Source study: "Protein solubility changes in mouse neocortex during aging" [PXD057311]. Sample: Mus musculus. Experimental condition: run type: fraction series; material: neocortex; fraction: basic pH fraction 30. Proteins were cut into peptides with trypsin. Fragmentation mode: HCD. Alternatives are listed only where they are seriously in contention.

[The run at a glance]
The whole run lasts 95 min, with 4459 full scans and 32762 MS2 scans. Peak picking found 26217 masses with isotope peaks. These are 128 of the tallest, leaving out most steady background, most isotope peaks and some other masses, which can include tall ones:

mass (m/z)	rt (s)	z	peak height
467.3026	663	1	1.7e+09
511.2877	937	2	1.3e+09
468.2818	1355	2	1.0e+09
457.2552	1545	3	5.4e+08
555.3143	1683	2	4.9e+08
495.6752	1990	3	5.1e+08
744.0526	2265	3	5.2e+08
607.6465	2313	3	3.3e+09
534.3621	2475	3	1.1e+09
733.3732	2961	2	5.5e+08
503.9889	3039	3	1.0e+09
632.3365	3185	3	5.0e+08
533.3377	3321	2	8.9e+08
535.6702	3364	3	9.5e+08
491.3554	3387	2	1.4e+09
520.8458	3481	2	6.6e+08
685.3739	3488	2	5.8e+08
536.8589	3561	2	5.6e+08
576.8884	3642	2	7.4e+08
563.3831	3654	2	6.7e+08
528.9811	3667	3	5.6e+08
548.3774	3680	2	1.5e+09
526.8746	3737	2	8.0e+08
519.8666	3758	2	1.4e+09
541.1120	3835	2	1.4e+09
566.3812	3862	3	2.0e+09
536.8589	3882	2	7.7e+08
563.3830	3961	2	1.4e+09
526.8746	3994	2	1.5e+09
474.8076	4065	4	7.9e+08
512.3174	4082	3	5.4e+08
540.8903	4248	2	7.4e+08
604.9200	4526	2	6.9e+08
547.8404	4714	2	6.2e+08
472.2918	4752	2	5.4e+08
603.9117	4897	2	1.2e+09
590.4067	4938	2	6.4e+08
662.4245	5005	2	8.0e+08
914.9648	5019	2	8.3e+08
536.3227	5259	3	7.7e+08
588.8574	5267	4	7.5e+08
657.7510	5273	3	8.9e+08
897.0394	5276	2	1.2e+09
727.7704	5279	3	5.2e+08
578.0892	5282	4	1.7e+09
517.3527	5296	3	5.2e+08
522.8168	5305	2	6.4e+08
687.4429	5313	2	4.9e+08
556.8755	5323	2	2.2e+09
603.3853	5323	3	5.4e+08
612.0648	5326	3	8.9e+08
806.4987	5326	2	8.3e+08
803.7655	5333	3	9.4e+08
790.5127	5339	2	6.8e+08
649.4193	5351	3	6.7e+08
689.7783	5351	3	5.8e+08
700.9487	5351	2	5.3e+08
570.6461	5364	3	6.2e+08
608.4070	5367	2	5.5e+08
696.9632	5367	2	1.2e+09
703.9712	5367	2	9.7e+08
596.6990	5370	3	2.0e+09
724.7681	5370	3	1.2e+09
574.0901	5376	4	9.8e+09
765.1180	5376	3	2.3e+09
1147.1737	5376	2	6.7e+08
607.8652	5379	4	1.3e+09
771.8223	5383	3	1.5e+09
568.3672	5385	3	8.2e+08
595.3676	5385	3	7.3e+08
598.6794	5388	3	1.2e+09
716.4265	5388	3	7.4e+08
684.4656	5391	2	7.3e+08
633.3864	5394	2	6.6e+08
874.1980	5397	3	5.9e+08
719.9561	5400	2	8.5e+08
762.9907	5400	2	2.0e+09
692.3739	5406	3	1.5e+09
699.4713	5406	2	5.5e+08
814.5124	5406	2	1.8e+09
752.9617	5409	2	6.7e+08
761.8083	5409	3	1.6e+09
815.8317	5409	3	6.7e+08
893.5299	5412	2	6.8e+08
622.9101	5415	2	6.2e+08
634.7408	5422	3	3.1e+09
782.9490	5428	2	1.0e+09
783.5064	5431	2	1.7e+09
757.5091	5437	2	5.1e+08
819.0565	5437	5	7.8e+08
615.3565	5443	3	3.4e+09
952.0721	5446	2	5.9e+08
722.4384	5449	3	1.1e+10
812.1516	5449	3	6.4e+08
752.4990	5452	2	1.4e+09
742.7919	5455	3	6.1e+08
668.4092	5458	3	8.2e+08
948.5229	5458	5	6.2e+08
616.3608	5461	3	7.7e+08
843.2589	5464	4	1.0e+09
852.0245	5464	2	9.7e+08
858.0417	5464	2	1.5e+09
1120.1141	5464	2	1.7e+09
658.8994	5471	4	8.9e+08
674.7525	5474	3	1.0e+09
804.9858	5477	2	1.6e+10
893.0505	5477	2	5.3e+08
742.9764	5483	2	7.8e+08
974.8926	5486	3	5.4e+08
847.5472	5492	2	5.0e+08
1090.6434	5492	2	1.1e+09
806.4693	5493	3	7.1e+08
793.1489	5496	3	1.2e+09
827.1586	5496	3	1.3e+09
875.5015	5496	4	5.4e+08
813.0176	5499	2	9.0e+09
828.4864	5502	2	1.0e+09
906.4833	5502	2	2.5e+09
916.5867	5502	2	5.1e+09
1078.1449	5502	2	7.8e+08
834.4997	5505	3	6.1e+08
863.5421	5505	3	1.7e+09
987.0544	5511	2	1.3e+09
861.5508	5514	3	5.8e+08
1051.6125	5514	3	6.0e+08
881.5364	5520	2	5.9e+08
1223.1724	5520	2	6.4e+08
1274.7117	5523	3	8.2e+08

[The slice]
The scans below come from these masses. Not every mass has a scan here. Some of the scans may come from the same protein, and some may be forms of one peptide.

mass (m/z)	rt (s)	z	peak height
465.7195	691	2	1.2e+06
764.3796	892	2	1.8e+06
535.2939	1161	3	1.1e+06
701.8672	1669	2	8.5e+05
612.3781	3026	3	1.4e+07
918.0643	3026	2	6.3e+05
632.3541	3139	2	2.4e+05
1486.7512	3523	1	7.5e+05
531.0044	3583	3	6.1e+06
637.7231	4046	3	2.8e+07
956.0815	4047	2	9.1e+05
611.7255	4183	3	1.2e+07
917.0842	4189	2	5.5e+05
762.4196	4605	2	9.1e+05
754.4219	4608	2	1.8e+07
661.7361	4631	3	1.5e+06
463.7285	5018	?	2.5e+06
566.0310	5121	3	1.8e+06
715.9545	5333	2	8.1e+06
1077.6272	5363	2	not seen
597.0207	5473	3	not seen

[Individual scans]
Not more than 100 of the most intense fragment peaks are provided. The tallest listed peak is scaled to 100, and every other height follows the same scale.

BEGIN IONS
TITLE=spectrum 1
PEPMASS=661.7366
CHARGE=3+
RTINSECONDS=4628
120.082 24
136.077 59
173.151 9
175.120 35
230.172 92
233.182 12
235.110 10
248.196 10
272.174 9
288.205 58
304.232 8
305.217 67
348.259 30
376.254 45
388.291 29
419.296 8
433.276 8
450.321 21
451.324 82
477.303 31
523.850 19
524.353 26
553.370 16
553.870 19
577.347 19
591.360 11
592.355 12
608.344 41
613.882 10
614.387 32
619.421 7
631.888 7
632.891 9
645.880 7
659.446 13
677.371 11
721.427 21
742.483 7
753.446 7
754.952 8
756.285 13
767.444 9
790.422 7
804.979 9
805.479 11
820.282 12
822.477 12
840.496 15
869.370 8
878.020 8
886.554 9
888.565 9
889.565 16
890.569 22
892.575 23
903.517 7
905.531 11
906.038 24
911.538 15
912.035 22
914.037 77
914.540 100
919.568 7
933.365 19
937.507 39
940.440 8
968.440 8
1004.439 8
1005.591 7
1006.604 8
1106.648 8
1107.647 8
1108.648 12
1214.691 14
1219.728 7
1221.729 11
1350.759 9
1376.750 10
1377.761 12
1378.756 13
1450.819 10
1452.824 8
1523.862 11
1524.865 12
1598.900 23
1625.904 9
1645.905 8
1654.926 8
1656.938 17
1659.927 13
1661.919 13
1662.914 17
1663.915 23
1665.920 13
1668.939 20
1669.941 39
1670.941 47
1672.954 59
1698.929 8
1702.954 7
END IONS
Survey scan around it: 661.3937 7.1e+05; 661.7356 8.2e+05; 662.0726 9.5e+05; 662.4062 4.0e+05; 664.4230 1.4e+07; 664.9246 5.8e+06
Best hit: (+304.21)-ATMLTDK(+304.21)YK(+304.21)
Chance of being right: 99%
Lower-ranked matches: none in contention
Source protein: Ral GTPase-activating protein subunit alpha-1 (Ralgapa1, Q6GYP7)
Explained peaks: 451.32 y(1), 614.39 y(2), 523.85 y(3)²⁺, 631.89 y(5)²⁺, 376.25 b(1), 477.30 b(2), 608.34 b(3), 721.43 b(4), 822.48 b(5), 937.51 b(6), 348.26 a(1), 136.08 imm Y, 305.22 cleaved tag

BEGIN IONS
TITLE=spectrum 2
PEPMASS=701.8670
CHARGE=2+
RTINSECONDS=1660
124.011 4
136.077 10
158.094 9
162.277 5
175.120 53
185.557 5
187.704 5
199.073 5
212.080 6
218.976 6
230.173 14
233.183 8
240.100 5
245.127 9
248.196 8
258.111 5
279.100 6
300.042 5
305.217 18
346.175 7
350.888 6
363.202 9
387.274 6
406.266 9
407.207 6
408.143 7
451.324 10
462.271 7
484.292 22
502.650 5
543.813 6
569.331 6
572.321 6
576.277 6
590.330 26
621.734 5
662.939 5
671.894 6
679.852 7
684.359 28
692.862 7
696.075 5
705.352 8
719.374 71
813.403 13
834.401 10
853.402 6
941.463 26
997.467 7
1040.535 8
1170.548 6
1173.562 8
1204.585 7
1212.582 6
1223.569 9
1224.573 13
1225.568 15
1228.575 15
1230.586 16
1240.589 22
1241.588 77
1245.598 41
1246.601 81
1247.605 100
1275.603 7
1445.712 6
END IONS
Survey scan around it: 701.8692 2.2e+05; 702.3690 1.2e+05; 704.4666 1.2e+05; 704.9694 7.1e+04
Best hit: (+304.21)-TYDEQVTSR
Chance of being right: 99%
Lower-ranked matches: none in contention
Source protein: Dual 3',5'-cyclic-AMP and -GMP phosphodiesterase 11A (Pde11a, P0C1Q2)
Explained peaks: 175.12 y(1), 363.20 y(3), 462.27 y(4), 590.33 y(5), 719.37 y(6), 834.40 y(7), 997.47 y(8), 406.27 b(1), 569.33 b(2), 684.36 b(3), 813.40 b(4), 941.46 b(5), 1040.54 b(6), 158.09 y(1)-NH3, 245.13 y(2)-NH3, 346.18 y(3)-NH3, 572.32 y(5)-H2O, 692.86 precursor-H2O²⁺, 408.14 internal YDE, 136.08 imm Y, 305.22 cleaved tag

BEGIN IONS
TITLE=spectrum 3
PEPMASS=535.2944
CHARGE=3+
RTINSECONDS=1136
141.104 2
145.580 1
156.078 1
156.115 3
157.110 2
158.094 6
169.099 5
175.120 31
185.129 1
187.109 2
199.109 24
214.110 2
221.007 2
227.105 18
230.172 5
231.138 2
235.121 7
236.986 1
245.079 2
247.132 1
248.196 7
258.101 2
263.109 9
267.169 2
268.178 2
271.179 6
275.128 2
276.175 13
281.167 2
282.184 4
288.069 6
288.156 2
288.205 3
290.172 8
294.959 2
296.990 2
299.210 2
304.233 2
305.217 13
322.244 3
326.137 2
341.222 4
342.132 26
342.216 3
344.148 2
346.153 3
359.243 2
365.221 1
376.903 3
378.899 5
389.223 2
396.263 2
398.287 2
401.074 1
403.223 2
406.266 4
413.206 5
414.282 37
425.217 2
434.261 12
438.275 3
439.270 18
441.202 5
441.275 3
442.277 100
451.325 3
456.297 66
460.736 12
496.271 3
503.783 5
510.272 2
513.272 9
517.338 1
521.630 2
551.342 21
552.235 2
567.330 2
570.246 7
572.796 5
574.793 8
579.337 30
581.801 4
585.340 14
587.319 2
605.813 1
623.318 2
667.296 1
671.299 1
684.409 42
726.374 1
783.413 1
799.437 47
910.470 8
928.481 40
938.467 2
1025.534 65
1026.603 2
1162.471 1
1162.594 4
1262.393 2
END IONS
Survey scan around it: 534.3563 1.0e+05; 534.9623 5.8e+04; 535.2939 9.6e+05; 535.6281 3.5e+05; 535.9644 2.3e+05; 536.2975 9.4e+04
Best hit: (+304.21)-HHPEDVEPALR
Chance of being right: 99%
Lower-ranked matches: none in contention
Source protein: Aldo-keto reductase family 1 member A1 (Akr1a1, Q9JII6)
Explained peaks: 175.12 y(1), 288.21 y(2), 359.24 y(3), 456.30 y(4), 585.34 y(5), 684.41 y(6), 799.44 y(7), 928.48 y(8), 1025.53 y(9), 513.27 y(9)²⁺, 1162.59 y(10), 581.80 y(10)²⁺, 442.28 b(1), 579.34 b(2), 290.17 b(2)²⁺, 403.22 b(4)²⁺, 460.74 b(5)²⁺, 510.27 b(6)²⁺, 574.79 b(7)²⁺, 623.32 b(8)²⁺, 157.11 y(1)-H2O, 158.09 y(1)-NH3, 271.18 y(2)-NH3, 342.22 y(3)-NH3, 439.27 y(4)-NH3, 567.33 y(5)-H2O, 910.47 y(8)-H2O, 572.80 y(10)-H2O²⁺, 281.17 b(2)-H2O²⁺, 414.28 a(1), 551.34 a(2), 141.10 internal PA-CO, 169.10 internal PA, 185.13 internal AL, 199.11 internal PE-CO, 227.11 internal PE, 235.12 internal HP, 245.08 internal ED, 282.18 internal PAL, 326.14 internal EDV-H2O, 342.13 internal PED, 344.15 internal EDV, 441.20 internal PEDV, 570.25 internal PEDVE, 667.30 internal PEDVEP, 305.22 cleaved tag

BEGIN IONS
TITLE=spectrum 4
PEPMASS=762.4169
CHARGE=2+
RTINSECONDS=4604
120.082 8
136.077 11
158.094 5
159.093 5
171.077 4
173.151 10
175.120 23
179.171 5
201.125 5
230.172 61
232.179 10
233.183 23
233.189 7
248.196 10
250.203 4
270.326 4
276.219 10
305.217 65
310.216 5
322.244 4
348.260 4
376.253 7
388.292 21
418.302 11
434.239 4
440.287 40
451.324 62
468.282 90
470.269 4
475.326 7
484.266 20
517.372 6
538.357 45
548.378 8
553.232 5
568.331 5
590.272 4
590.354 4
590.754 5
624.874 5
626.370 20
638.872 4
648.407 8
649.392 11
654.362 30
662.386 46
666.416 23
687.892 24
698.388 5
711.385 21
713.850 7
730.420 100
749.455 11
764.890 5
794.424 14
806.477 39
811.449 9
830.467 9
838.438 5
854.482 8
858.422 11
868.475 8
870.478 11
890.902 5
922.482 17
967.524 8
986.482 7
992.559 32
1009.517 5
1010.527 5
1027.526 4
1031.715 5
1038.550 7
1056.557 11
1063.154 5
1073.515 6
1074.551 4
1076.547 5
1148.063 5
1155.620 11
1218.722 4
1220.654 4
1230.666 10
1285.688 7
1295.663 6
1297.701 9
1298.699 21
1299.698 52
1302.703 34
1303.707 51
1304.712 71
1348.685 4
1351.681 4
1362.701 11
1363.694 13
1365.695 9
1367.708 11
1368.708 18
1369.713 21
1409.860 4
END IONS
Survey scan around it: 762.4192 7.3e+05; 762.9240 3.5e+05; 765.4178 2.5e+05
Best hit: (+304.21)-YWGM(+15.99)QSK(+304.21)
Chance of being right: 99%
Lower-ranked matches: none in contention
Source protein: Membrane-associated phosphatidylinositol transfer protein 2 (Pitpnm2, Q6ZPQ6)
Explained peaks: 451.32 y(1), 538.36 y(2), 666.42 y(3), 870.48 y(5), 1056.56 y(6), 468.28 b(1), 654.36 b(2), 711.39 b(3), 858.42 b(4), 986.48 b(5), 1073.52 b(6), 648.41 y(3)-H2O, 649.39 y(3)-NH3, 749.46 y(4)-CH4SO, 806.48 y(5)-CH4SO, 992.56 y(6)-CH4SO, 1038.55 y(6)-H2O, 794.42 b(4)-CH4SO, 922.48 b(5)-CH4SO, 1009.52 b(6)-CH4SO, 440.29 a(1), 626.37 a(2), 730.42 precursor-CH4SO²⁺, 136.08 imm Y, 159.09 imm W, 305.22 cleaved tag, 1010.53 b(6)-CH4SO 13C

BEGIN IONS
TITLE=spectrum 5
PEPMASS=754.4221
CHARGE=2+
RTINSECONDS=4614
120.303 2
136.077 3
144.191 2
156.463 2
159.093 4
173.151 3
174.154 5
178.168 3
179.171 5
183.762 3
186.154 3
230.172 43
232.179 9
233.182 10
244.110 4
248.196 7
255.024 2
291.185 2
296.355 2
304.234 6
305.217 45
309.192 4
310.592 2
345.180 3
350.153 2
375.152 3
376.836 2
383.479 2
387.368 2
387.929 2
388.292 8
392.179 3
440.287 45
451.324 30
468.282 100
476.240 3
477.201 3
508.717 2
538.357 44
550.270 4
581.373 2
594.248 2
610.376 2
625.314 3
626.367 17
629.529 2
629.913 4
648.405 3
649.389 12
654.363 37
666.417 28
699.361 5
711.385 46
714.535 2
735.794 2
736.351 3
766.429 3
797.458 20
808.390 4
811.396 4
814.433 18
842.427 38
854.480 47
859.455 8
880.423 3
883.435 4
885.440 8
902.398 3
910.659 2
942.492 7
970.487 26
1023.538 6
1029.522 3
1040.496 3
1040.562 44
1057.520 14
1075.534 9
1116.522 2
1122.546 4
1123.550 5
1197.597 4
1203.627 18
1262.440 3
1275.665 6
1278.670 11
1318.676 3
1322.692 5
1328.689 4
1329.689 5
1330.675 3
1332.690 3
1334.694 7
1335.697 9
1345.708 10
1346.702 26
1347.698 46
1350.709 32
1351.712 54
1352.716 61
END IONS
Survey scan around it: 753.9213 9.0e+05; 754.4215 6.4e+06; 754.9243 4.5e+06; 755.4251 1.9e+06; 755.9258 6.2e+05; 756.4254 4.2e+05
Compared with scan 4, the neutral mass is about 15.99 Da lighter. Shared peaks include that scan's b(1), b(2), b(3), y(1), y(2) and y(3). Shifted by that mass: scan 4's b(4) to 842.43, b(5) to 970.49, b(6) to 1057.52, y(5) to 854.48, y(6) to 1040.56.
Best hit: (+304.21)-YWGMQSK(+304.21)
Chance of being right: 99%
Lower-ranked matches: none in contention
Source protein: Membrane-associated phosphatidylinositol transfer protein 2 (Pitpnm2, Q6ZPQ6)
Explained peaks: 451.32 y(1), 538.36 y(2), 666.42 y(3), 797.46 y(4), 854.48 y(5), 1040.56 y(6), 468.28 b(1), 654.36 b(2), 711.39 b(3), 842.43 b(4), 970.49 b(5), 1057.52 b(6), 648.41 y(3)-H2O, 649.39 y(3)-NH3, 1023.54 y(6)-NH3, 1040.50 b(6)-NH3, 440.29 a(1), 626.37 a(2), 814.43 a(4), 942.49 a(5), 1029.52 a(6), 244.11 internal WG, 375.15 internal WGM, 136.08 imm Y, 159.09 imm W, 305.22 cleaved tag

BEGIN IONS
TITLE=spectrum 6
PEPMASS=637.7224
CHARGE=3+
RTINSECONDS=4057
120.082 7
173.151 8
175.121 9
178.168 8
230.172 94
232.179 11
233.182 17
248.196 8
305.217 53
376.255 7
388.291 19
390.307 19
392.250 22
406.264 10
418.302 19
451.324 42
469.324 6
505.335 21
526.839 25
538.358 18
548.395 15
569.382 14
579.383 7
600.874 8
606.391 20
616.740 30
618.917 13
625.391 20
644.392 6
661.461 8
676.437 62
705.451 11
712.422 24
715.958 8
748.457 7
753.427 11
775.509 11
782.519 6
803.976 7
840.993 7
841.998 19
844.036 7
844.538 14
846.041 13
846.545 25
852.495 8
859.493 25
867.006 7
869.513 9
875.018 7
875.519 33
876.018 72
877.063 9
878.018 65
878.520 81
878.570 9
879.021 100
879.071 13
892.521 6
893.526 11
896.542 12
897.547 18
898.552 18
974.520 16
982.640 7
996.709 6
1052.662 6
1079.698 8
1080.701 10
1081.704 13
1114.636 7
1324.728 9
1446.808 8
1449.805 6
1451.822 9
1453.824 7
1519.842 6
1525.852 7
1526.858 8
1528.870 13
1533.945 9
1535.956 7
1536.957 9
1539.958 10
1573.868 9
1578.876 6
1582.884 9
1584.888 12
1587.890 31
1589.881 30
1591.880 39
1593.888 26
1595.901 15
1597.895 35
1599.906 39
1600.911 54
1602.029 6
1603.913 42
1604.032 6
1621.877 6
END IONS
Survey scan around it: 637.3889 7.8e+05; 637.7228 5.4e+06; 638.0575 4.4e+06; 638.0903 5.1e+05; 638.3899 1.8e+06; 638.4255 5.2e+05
Best hit: (+304.21)-SLK(+304.21)DFSSSK(+304.21)
Chance of being right: 90%
Lower-ranked matches: none in contention
Source protein: Syntaxin-binding protein 1 (Stxbp1, O08599)
Explained peaks: 451.32 y(1), 538.36 y(2), 625.39 y(3), 712.42 y(4), 859.49 y(5), 974.52 y(6), 392.25 b(1), 505.34 b(2), 469.32 b(3)²⁺, 1052.66 b(4), 526.84 b(4)²⁺, 120.08 imm F, 305.22 cleaved tag

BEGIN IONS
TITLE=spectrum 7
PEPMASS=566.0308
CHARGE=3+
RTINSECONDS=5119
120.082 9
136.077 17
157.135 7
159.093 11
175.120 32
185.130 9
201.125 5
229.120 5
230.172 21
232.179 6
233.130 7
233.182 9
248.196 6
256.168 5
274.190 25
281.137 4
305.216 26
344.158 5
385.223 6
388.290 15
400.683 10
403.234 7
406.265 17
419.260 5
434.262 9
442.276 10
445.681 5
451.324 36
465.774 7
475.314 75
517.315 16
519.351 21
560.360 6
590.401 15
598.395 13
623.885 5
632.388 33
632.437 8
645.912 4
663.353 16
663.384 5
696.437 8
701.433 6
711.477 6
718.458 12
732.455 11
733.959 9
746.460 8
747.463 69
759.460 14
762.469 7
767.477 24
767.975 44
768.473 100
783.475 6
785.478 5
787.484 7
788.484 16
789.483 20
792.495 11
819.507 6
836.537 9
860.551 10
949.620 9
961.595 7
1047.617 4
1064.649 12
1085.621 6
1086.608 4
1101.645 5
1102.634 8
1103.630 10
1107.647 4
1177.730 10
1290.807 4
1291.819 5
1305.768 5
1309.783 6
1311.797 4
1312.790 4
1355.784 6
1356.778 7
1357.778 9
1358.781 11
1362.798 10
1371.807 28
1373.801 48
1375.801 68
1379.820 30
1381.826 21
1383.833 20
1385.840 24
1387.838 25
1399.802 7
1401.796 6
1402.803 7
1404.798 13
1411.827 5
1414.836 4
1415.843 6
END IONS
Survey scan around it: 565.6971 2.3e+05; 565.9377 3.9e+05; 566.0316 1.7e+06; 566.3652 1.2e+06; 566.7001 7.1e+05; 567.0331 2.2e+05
Best hit: (+304.21)-TLLDLTQRK(+304.21)
Chance of being right: 99%
Lower-ranked matches: none in contention
Source protein: Adhesion G protein-coupled receptor B3 (Adgrb3, Q80ZF8)
Explained peaks: 451.32 y(1), 836.54 y(4), 949.62 y(5), 475.31 y(5)²⁺, 1064.65 y(6), 1177.73 y(7), 1290.81 y(8), 645.91 y(8)²⁺, 406.27 b(1), 519.35 b(2), 632.44 b(3), 747.46 b(4), 860.55 b(5), 961.60 b(6), 590.40 y(2)-NH3, 718.46 y(3)-NH3, 819.51 y(4)-NH3, 1047.62 y(6)-NH3, 560.36 precursor-NH3³⁺, 305.22 cleaved tag, 1291.82 y(8) 13C

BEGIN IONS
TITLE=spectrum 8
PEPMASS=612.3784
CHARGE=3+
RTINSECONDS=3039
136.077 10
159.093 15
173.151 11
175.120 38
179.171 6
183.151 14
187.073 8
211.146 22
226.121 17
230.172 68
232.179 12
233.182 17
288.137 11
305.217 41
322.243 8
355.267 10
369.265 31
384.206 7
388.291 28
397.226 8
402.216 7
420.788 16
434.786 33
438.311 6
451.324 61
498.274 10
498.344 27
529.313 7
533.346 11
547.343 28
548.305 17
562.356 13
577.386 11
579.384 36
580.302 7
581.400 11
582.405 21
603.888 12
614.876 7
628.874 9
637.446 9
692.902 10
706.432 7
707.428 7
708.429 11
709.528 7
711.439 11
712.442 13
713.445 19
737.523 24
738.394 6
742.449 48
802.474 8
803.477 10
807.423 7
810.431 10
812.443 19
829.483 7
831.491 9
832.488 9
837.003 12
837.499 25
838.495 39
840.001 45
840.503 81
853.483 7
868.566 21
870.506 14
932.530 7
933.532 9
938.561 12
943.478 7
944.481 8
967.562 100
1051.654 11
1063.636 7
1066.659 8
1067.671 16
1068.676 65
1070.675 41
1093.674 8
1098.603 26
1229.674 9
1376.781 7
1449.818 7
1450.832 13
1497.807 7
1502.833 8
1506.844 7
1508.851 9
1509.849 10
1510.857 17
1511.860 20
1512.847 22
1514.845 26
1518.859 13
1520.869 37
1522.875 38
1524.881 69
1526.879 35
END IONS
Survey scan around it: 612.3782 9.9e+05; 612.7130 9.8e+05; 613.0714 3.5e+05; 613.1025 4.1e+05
Best hit: (+304.21)-K(+304.21)MPQYQK(+304.21)
Chance of being right: 99%
Lower-ranked matches: none in contention
Source protein: Syntaxin-binding protein 1 (Stxbp1, O08599) (or a close relative)
Explained peaks: 451.32 y(1), 579.38 y(2), 742.45 y(3), 870.51 y(4), 967.56 y(5), 1098.60 y(6), 737.52 b(1), 369.27 b(1)²⁺, 868.57 b(2), 434.79 b(2)²⁺, 1093.67 b(4), 547.34 b(4)²⁺, 628.87 b(5)²⁺, 692.90 b(6)²⁺, 562.36 y(2)-NH3, 853.48 y(4)-NH3, 709.53 a(1), 136.08 imm Y, 305.22 cleaved tag

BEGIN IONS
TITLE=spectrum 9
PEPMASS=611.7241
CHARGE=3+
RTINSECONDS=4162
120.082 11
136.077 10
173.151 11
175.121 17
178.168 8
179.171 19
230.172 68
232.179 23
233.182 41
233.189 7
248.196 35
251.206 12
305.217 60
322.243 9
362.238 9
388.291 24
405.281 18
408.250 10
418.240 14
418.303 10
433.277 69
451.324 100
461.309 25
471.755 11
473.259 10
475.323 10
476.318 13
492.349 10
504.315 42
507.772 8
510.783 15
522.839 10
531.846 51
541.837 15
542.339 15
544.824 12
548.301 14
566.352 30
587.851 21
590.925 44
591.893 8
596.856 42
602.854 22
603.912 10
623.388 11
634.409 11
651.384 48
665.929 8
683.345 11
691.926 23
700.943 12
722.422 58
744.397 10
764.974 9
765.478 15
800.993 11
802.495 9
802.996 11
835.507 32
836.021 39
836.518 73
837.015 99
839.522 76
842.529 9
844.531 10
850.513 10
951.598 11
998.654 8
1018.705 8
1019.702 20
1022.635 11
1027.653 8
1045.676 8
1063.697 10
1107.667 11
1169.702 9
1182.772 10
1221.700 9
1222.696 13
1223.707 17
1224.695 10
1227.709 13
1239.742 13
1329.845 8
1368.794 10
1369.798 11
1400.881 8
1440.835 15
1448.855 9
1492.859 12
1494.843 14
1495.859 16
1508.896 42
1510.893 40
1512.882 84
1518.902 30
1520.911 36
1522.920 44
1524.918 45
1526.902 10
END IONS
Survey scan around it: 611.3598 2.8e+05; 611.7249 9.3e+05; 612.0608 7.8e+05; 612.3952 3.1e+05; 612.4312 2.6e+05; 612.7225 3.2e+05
Best hit: (+304.21)-QAFALK(+304.21)DK(+304.21)
Chance of being right: 99%
Lower-ranked matches: none in contention
Source protein: Electrogenic aspartate/glutamate antiporter SLC25A12, mitochondrial (Slc25a12, Q8BH59)
Explained peaks: 451.32 y(1), 566.35 y(2), 998.65 y(3), 1182.77 y(5), 591.89 y(5)²⁺, 1329.85 y(6), 1400.88 y(7), 700.94 y(7)²⁺, 433.28 b(1), 504.32 b(2), 651.38 b(3), 722.42 b(4), 835.51 b(5), 634.41 b(6)²⁺, 691.93 b(7)²⁺, 405.28 a(1), 476.32 a(2), 623.39 a(3), 120.08 imm F, 305.22 cleaved tag

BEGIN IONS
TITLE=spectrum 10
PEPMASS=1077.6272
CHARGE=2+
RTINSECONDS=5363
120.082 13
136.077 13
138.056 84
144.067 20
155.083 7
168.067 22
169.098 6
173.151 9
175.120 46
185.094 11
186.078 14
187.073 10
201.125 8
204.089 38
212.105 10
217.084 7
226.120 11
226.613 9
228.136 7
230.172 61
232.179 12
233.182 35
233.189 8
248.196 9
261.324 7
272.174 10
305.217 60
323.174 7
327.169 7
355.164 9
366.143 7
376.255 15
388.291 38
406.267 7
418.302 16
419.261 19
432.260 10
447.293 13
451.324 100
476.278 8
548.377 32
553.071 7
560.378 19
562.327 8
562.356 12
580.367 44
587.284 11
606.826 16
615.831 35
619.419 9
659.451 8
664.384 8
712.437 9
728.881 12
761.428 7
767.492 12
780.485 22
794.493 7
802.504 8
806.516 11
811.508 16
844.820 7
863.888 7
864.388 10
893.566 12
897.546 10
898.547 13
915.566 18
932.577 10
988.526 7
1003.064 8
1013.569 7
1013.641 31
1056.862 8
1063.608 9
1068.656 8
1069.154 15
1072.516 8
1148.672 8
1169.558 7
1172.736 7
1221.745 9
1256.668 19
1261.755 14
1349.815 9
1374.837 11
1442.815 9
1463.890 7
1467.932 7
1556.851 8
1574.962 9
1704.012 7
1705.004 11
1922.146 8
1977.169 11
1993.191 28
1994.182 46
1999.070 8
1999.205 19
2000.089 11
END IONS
Best hit: (+304.21)-AALLNQHYQVNFK(+304.21)
Chance of being right: 99%
Lower-ranked matches: none in contention
Source protein: Bifunctional glutamate/proline--tRNA ligase (Eprs1, Q8CGC7)
Explained peaks: 451.32 y(1), 712.44 y(3), 811.51 y(4), 376.26 b(1), 447.29 b(2), 560.38 b(3), 915.57 b(6), 1442.82 b(10), 1556.85 b(11), 898.55 b(6)-NH3, 120.08 imm F, 136.08 imm Y, 305.22 cleaved tag

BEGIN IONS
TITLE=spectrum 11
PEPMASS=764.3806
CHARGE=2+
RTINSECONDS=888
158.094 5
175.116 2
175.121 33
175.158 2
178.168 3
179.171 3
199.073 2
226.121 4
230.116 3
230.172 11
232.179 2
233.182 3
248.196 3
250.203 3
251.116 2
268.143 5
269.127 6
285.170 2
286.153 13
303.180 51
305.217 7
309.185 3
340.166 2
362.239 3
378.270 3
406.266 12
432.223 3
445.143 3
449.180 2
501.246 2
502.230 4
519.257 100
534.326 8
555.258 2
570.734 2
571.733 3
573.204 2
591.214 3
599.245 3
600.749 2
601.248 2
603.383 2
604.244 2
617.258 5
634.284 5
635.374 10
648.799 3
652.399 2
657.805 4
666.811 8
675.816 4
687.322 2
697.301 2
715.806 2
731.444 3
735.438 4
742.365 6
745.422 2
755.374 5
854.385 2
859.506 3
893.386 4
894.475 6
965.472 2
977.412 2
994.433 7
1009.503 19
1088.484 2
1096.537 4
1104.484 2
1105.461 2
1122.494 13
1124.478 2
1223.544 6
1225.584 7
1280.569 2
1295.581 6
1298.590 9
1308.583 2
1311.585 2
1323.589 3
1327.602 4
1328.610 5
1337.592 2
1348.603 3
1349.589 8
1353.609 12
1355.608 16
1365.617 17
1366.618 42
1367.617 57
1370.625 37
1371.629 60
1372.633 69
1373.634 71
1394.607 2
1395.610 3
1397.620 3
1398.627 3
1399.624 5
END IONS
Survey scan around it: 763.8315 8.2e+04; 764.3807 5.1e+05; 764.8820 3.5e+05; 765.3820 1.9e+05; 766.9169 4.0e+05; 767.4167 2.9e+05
Best hit: (+304.21)-TQTQMDSEQR
Chance of being right: 99%
Lower-ranked matches: none in contention
Source protein: Membrane-associated phosphatidylinositol transfer protein 2 (Pitpnm2, Q6ZPQ6)
Explained peaks: 175.12 y(1), 303.18 y(2), 432.22 y(3), 519.26 y(4), 634.28 y(5), 893.39 y(7), 994.43 y(8), 1122.49 y(9), 406.27 b(1), 534.33 b(2), 635.37 b(3), 894.48 b(5), 1009.50 b(6), 1096.54 b(7), 1225.58 b(8), 158.09 y(1)-NH3, 285.17 y(2)-H2O, 286.15 y(2)-NH3, 501.25 y(4)-H2O, 502.23 y(4)-NH3, 617.26 y(5)-NH3, 977.41 y(8)-NH3, 1104.48 y(9)-H2O, 1105.46 y(9)-NH3, 745.42 b(4)-H2O, 378.27 a(1), 755.37 precursor-H2O²⁺, 305.22 cleaved tag

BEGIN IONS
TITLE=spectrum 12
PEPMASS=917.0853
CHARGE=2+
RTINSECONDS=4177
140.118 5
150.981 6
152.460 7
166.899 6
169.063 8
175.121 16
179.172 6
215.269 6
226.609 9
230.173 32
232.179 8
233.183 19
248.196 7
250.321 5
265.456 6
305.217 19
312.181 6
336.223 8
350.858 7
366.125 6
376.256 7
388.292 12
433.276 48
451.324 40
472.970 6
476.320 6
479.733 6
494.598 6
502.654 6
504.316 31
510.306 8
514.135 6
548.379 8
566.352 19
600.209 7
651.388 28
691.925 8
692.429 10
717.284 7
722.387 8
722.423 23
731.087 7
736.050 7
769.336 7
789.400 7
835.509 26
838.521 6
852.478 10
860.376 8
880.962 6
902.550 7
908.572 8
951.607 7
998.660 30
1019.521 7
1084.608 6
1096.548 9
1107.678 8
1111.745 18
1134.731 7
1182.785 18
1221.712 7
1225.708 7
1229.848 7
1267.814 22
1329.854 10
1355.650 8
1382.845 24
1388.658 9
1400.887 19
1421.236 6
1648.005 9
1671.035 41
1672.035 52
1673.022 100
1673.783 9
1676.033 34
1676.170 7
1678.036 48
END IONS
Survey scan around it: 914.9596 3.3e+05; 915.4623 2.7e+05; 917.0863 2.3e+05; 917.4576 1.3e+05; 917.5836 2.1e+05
Same neutral mass as scan 9, at another charge and at about the same time. Recurring here: that scan's b(5), b(7)²⁺, y(1), y(2), y(3), y(5), y(6) and y(7).
Best hit: (+304.21)-QAFALK(+304.21)DK(+304.21)
Chance of being right: 99%
Lower-ranked matches: none in contention
Source protein: Electrogenic aspartate/glutamate antiporter SLC25A12, mitochondrial (Slc25a12, Q8BH59)
Explained peaks: 451.32 y(1), 566.35 y(2), 998.66 y(3), 1111.75 y(4), 1182.79 y(5), 1329.85 y(6), 1400.89 y(7), 433.28 b(1), 504.32 b(2), 651.39 b(3), 722.42 b(4), 835.51 b(5), 1267.81 b(6), 1382.85 b(7), 691.93 b(7)²⁺, 692.43 y(7)-NH3²⁺, 476.32 a(2), 908.57 precursor-NH3²⁺, 305.22 cleaved tag

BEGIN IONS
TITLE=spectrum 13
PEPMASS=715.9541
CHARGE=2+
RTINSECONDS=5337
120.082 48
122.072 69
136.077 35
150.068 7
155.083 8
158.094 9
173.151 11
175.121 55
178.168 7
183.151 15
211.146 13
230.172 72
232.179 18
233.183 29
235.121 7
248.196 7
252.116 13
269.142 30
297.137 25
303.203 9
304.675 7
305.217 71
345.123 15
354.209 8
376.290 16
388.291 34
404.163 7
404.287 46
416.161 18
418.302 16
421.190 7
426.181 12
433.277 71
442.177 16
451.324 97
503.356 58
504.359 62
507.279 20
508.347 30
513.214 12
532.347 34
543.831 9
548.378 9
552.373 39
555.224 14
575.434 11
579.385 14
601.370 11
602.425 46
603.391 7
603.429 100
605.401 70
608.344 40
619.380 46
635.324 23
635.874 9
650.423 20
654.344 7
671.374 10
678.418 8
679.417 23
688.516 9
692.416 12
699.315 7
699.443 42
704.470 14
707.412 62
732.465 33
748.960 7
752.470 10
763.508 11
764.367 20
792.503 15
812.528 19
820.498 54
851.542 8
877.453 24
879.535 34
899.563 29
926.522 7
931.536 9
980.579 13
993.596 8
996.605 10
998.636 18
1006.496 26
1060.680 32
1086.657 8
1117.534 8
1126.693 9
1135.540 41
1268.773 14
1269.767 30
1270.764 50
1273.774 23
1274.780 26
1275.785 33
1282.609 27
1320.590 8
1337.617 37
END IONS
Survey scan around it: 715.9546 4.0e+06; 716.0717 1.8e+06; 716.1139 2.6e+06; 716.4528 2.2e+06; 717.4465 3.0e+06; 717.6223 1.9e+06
Best hit: (+304.21)-QVSLFTK(+304.21)
Chance of being right: 99%
Lower-ranked matches: none in contention
Source protein: Intraflagellar transport protein 122 homolog (Ift122, Q6NWV3)
Explained peaks: 451.32 y(1), 552.37 y(2), 699.44 y(3), 812.53 y(4), 899.56 y(5), 998.64 y(6), 433.28 b(1), 532.35 b(2), 619.38 b(3), 732.47 b(4), 879.54 b(5), 980.58 b(6), 601.37 b(3)-H2O, 704.47 a(4), 851.54 a(5), 120.08 imm F, 305.22 cleaved tag

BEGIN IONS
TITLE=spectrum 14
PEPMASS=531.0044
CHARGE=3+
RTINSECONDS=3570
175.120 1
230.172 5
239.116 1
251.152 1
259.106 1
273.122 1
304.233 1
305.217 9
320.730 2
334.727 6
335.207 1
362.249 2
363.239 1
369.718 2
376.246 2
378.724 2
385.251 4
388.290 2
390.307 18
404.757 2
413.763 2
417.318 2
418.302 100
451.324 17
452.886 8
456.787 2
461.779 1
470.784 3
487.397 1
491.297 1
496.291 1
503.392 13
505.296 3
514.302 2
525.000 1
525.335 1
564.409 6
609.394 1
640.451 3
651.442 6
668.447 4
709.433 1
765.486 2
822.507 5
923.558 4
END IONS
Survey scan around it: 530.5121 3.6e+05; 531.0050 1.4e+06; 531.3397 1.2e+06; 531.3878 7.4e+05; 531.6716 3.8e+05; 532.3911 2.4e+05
Best hit: (+304.21)-LLHTGNSLK(+304.21)
Chance of being right: 85%
Lower-ranked matches: (+304.21)-LLHTGNSIK(+304.21), 15%
Mass alone cannot separate the I and L versions.
Source protein: Ral GTPase-activating protein subunit alpha-1 (Ralgapa1, Q6GYP7) (or a close relative)
Explained peaks (top candidate): 451.32 y(1), 564.41 y(2), 651.44 y(3), 765.49 y(4), 822.51 y(5), 923.56 y(6), 418.30 b(1), 668.45 b(3), 334.73 b(3)²⁺, 385.25 b(4)²⁺, 413.76 b(5)²⁺, 470.78 b(6)²⁺, 514.30 b(7)²⁺, 376.25 b(4)-H2O²⁺, 404.76 b(5)-H2O²⁺, 461.78 b(6)-H2O²⁺, 505.30 b(7)-H2O²⁺, 390.31 a(1), 503.39 a(2), 640.45 a(3), 525.00 precursor-H2O³⁺, 239.12 internal HT, 251.15 internal LH, 259.11 internal GNS, 273.12 internal TGN, 305.22 cleaved tag, 525.34 precursor-H2O³⁺ 13C

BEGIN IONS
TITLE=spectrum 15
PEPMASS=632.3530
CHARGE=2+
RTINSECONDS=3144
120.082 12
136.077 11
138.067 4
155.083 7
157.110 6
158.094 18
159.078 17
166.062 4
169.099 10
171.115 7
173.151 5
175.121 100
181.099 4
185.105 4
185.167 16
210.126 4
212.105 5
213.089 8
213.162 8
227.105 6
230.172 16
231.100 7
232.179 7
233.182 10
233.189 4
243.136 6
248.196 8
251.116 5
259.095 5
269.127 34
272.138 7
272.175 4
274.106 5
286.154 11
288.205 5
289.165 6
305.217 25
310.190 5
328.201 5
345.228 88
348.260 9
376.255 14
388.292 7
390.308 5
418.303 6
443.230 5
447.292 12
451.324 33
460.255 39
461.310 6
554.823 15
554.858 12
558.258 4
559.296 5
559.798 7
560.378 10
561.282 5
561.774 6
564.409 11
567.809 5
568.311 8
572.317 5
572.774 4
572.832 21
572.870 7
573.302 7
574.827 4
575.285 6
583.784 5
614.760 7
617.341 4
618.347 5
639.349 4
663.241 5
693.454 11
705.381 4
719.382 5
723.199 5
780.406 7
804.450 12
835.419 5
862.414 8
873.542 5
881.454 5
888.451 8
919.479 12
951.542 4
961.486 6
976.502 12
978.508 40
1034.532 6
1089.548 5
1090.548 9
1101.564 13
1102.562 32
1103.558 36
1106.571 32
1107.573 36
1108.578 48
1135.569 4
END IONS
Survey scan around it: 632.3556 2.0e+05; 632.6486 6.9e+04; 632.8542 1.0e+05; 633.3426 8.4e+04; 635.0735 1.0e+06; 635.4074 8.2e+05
Best hit: (+304.21)-AALEDDGLR
Chance of being right: 99%
Lower-ranked matches: none in contention
Source protein: Isoform 4 of cAMP-dependent protein kinase catalytic subunit beta (Prkacb, P68181-4)
Explained peaks: 175.12 y(1), 288.21 y(2), 345.23 y(3), 460.26 y(4), 575.29 y(5), 888.45 y(8), 376.26 b(1), 447.29 b(2), 560.38 b(3), 804.45 b(5), 919.48 b(6), 976.50 b(7), 157.11 y(1)-H2O, 158.09 y(1)-NH3, 328.20 y(3)-NH3, 443.23 y(4)-NH3, 558.26 y(5)-NH3, 348.26 a(1), 305.22 cleaved tag

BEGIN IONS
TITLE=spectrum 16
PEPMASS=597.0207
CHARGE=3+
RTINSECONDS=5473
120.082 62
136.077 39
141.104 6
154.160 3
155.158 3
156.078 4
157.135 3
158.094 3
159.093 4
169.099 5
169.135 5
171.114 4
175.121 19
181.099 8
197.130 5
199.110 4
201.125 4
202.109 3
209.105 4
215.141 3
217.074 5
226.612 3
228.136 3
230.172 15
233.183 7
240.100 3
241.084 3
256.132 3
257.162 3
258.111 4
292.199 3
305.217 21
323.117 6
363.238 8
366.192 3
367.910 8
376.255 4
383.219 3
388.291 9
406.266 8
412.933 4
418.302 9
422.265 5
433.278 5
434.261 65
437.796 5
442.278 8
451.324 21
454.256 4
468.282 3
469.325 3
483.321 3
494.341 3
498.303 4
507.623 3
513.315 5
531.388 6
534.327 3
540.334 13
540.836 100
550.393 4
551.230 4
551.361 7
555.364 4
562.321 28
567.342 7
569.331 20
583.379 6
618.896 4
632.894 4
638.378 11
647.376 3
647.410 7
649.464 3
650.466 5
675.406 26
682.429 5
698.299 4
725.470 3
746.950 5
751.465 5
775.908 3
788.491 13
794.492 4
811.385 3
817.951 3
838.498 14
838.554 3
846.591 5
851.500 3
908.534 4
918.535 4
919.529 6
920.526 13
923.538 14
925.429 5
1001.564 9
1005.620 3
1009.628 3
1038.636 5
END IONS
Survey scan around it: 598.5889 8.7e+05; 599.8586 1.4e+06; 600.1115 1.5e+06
Best hit: (+304.21)-GAEILYSLALAHAR
Chance of being right: 98%
Lower-ranked matches: none in contention
Source protein: Alpha-mannosidase 2x (Man2a2, Q8BRK9)
Explained peaks: 175.12 y(1), 383.22 y(3), 454.26 y(4), 567.34 y(5), 638.38 y(6), 751.47 y(7), 838.50 y(8), 1001.56 y(9), 433.28 b(2), 562.32 b(3), 675.41 b(4), 788.49 b(5), 158.09 y(1)-NH3, 366.19 y(3)-NH3, 534.33 a(3), 647.41 a(4), 136.08 imm Y, 305.22 cleaved tag

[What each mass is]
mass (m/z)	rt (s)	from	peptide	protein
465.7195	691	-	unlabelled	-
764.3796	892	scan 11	(+304.21)-TQTQMDSEQR	Pitpnm2
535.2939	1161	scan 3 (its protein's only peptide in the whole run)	(+304.21)-HHPEDVEPALR	Akr1a1 (rests on one peptide)
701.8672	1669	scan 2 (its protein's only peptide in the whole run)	(+304.21)-TYDEQVTSR	Pde11a (rests on one peptide)
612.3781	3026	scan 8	(+304.21)-K(+304.21)MPQYQK(+304.21)	Stxbp1 (or a close relative)
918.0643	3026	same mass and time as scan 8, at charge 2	(+304.21)-K(+304.21)MPQYQK(+304.21)	Stxbp1 (or a close relative)
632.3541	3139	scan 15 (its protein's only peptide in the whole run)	(+304.21)-AALEDDGLR	Prkacb (rests on one peptide)
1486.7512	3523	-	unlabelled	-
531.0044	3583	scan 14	(+304.21)-LLHTGNSLK(+304.21)	Ralgapa1 (or a close relative)
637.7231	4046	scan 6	(+304.21)-SLK(+304.21)DFSSSK(+304.21)	Stxbp1
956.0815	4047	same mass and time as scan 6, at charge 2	(+304.21)-SLK(+304.21)DFSSSK(+304.21)	Stxbp1
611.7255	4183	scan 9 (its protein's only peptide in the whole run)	(+304.21)-QAFALK(+304.21)DK(+304.21)	Slc25a12 (rests on one peptide)
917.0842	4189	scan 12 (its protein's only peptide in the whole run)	(+304.21)-QAFALK(+304.21)DK(+304.21)	Slc25a12 (rests on one peptide)
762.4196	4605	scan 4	(+304.21)-YWGM(+15.99)QSK(+304.21)	Pitpnm2
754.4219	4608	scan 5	(+304.21)-YWGMQSK(+304.21)	Pitpnm2
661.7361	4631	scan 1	(+304.21)-ATMLTDK(+304.21)YK(+304.21)	Ralgapa1
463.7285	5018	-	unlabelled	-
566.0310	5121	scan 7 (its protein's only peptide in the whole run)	(+304.21)-TLLDLTQRK(+304.21)	Adgrb3 (rests on one peptide)
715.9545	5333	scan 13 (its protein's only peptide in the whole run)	(+304.21)-QVSLFTK(+304.21)	Ift122 (rests on one peptide)
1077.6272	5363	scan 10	(+304.21)-AALLNQHYQVNFK(+304.21)	Eprs1
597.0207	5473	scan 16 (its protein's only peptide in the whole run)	(+304.21)-GAEILYSLALAHAR	Man2a2 (rests on one peptide)

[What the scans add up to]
- Scans 1 and 14: 2 peptides of Ral GTPase-activating protein subunit alpha-1 (Ralgapa1, Q6GYP7). These scans cover residues 115-123 and 1133-1141 of its 2035 residues. 1 of the peptides could also come from a close relative.
- Scans 4, 5 and 11: 2 peptides of Membrane-associated phosphatidylinositol transfer protein 2 (Pitpnm2, Q6ZPQ6). These scans cover residues 200-206 and 1297-1306 of its 1335 residues.
- Scans 6 and 8: 2 peptides of Syntaxin-binding protein 1 (Stxbp1, O08599). These scans cover residues 306-314 and 333-339 of its 594 residues. 1 of the peptides could also come from a close relative.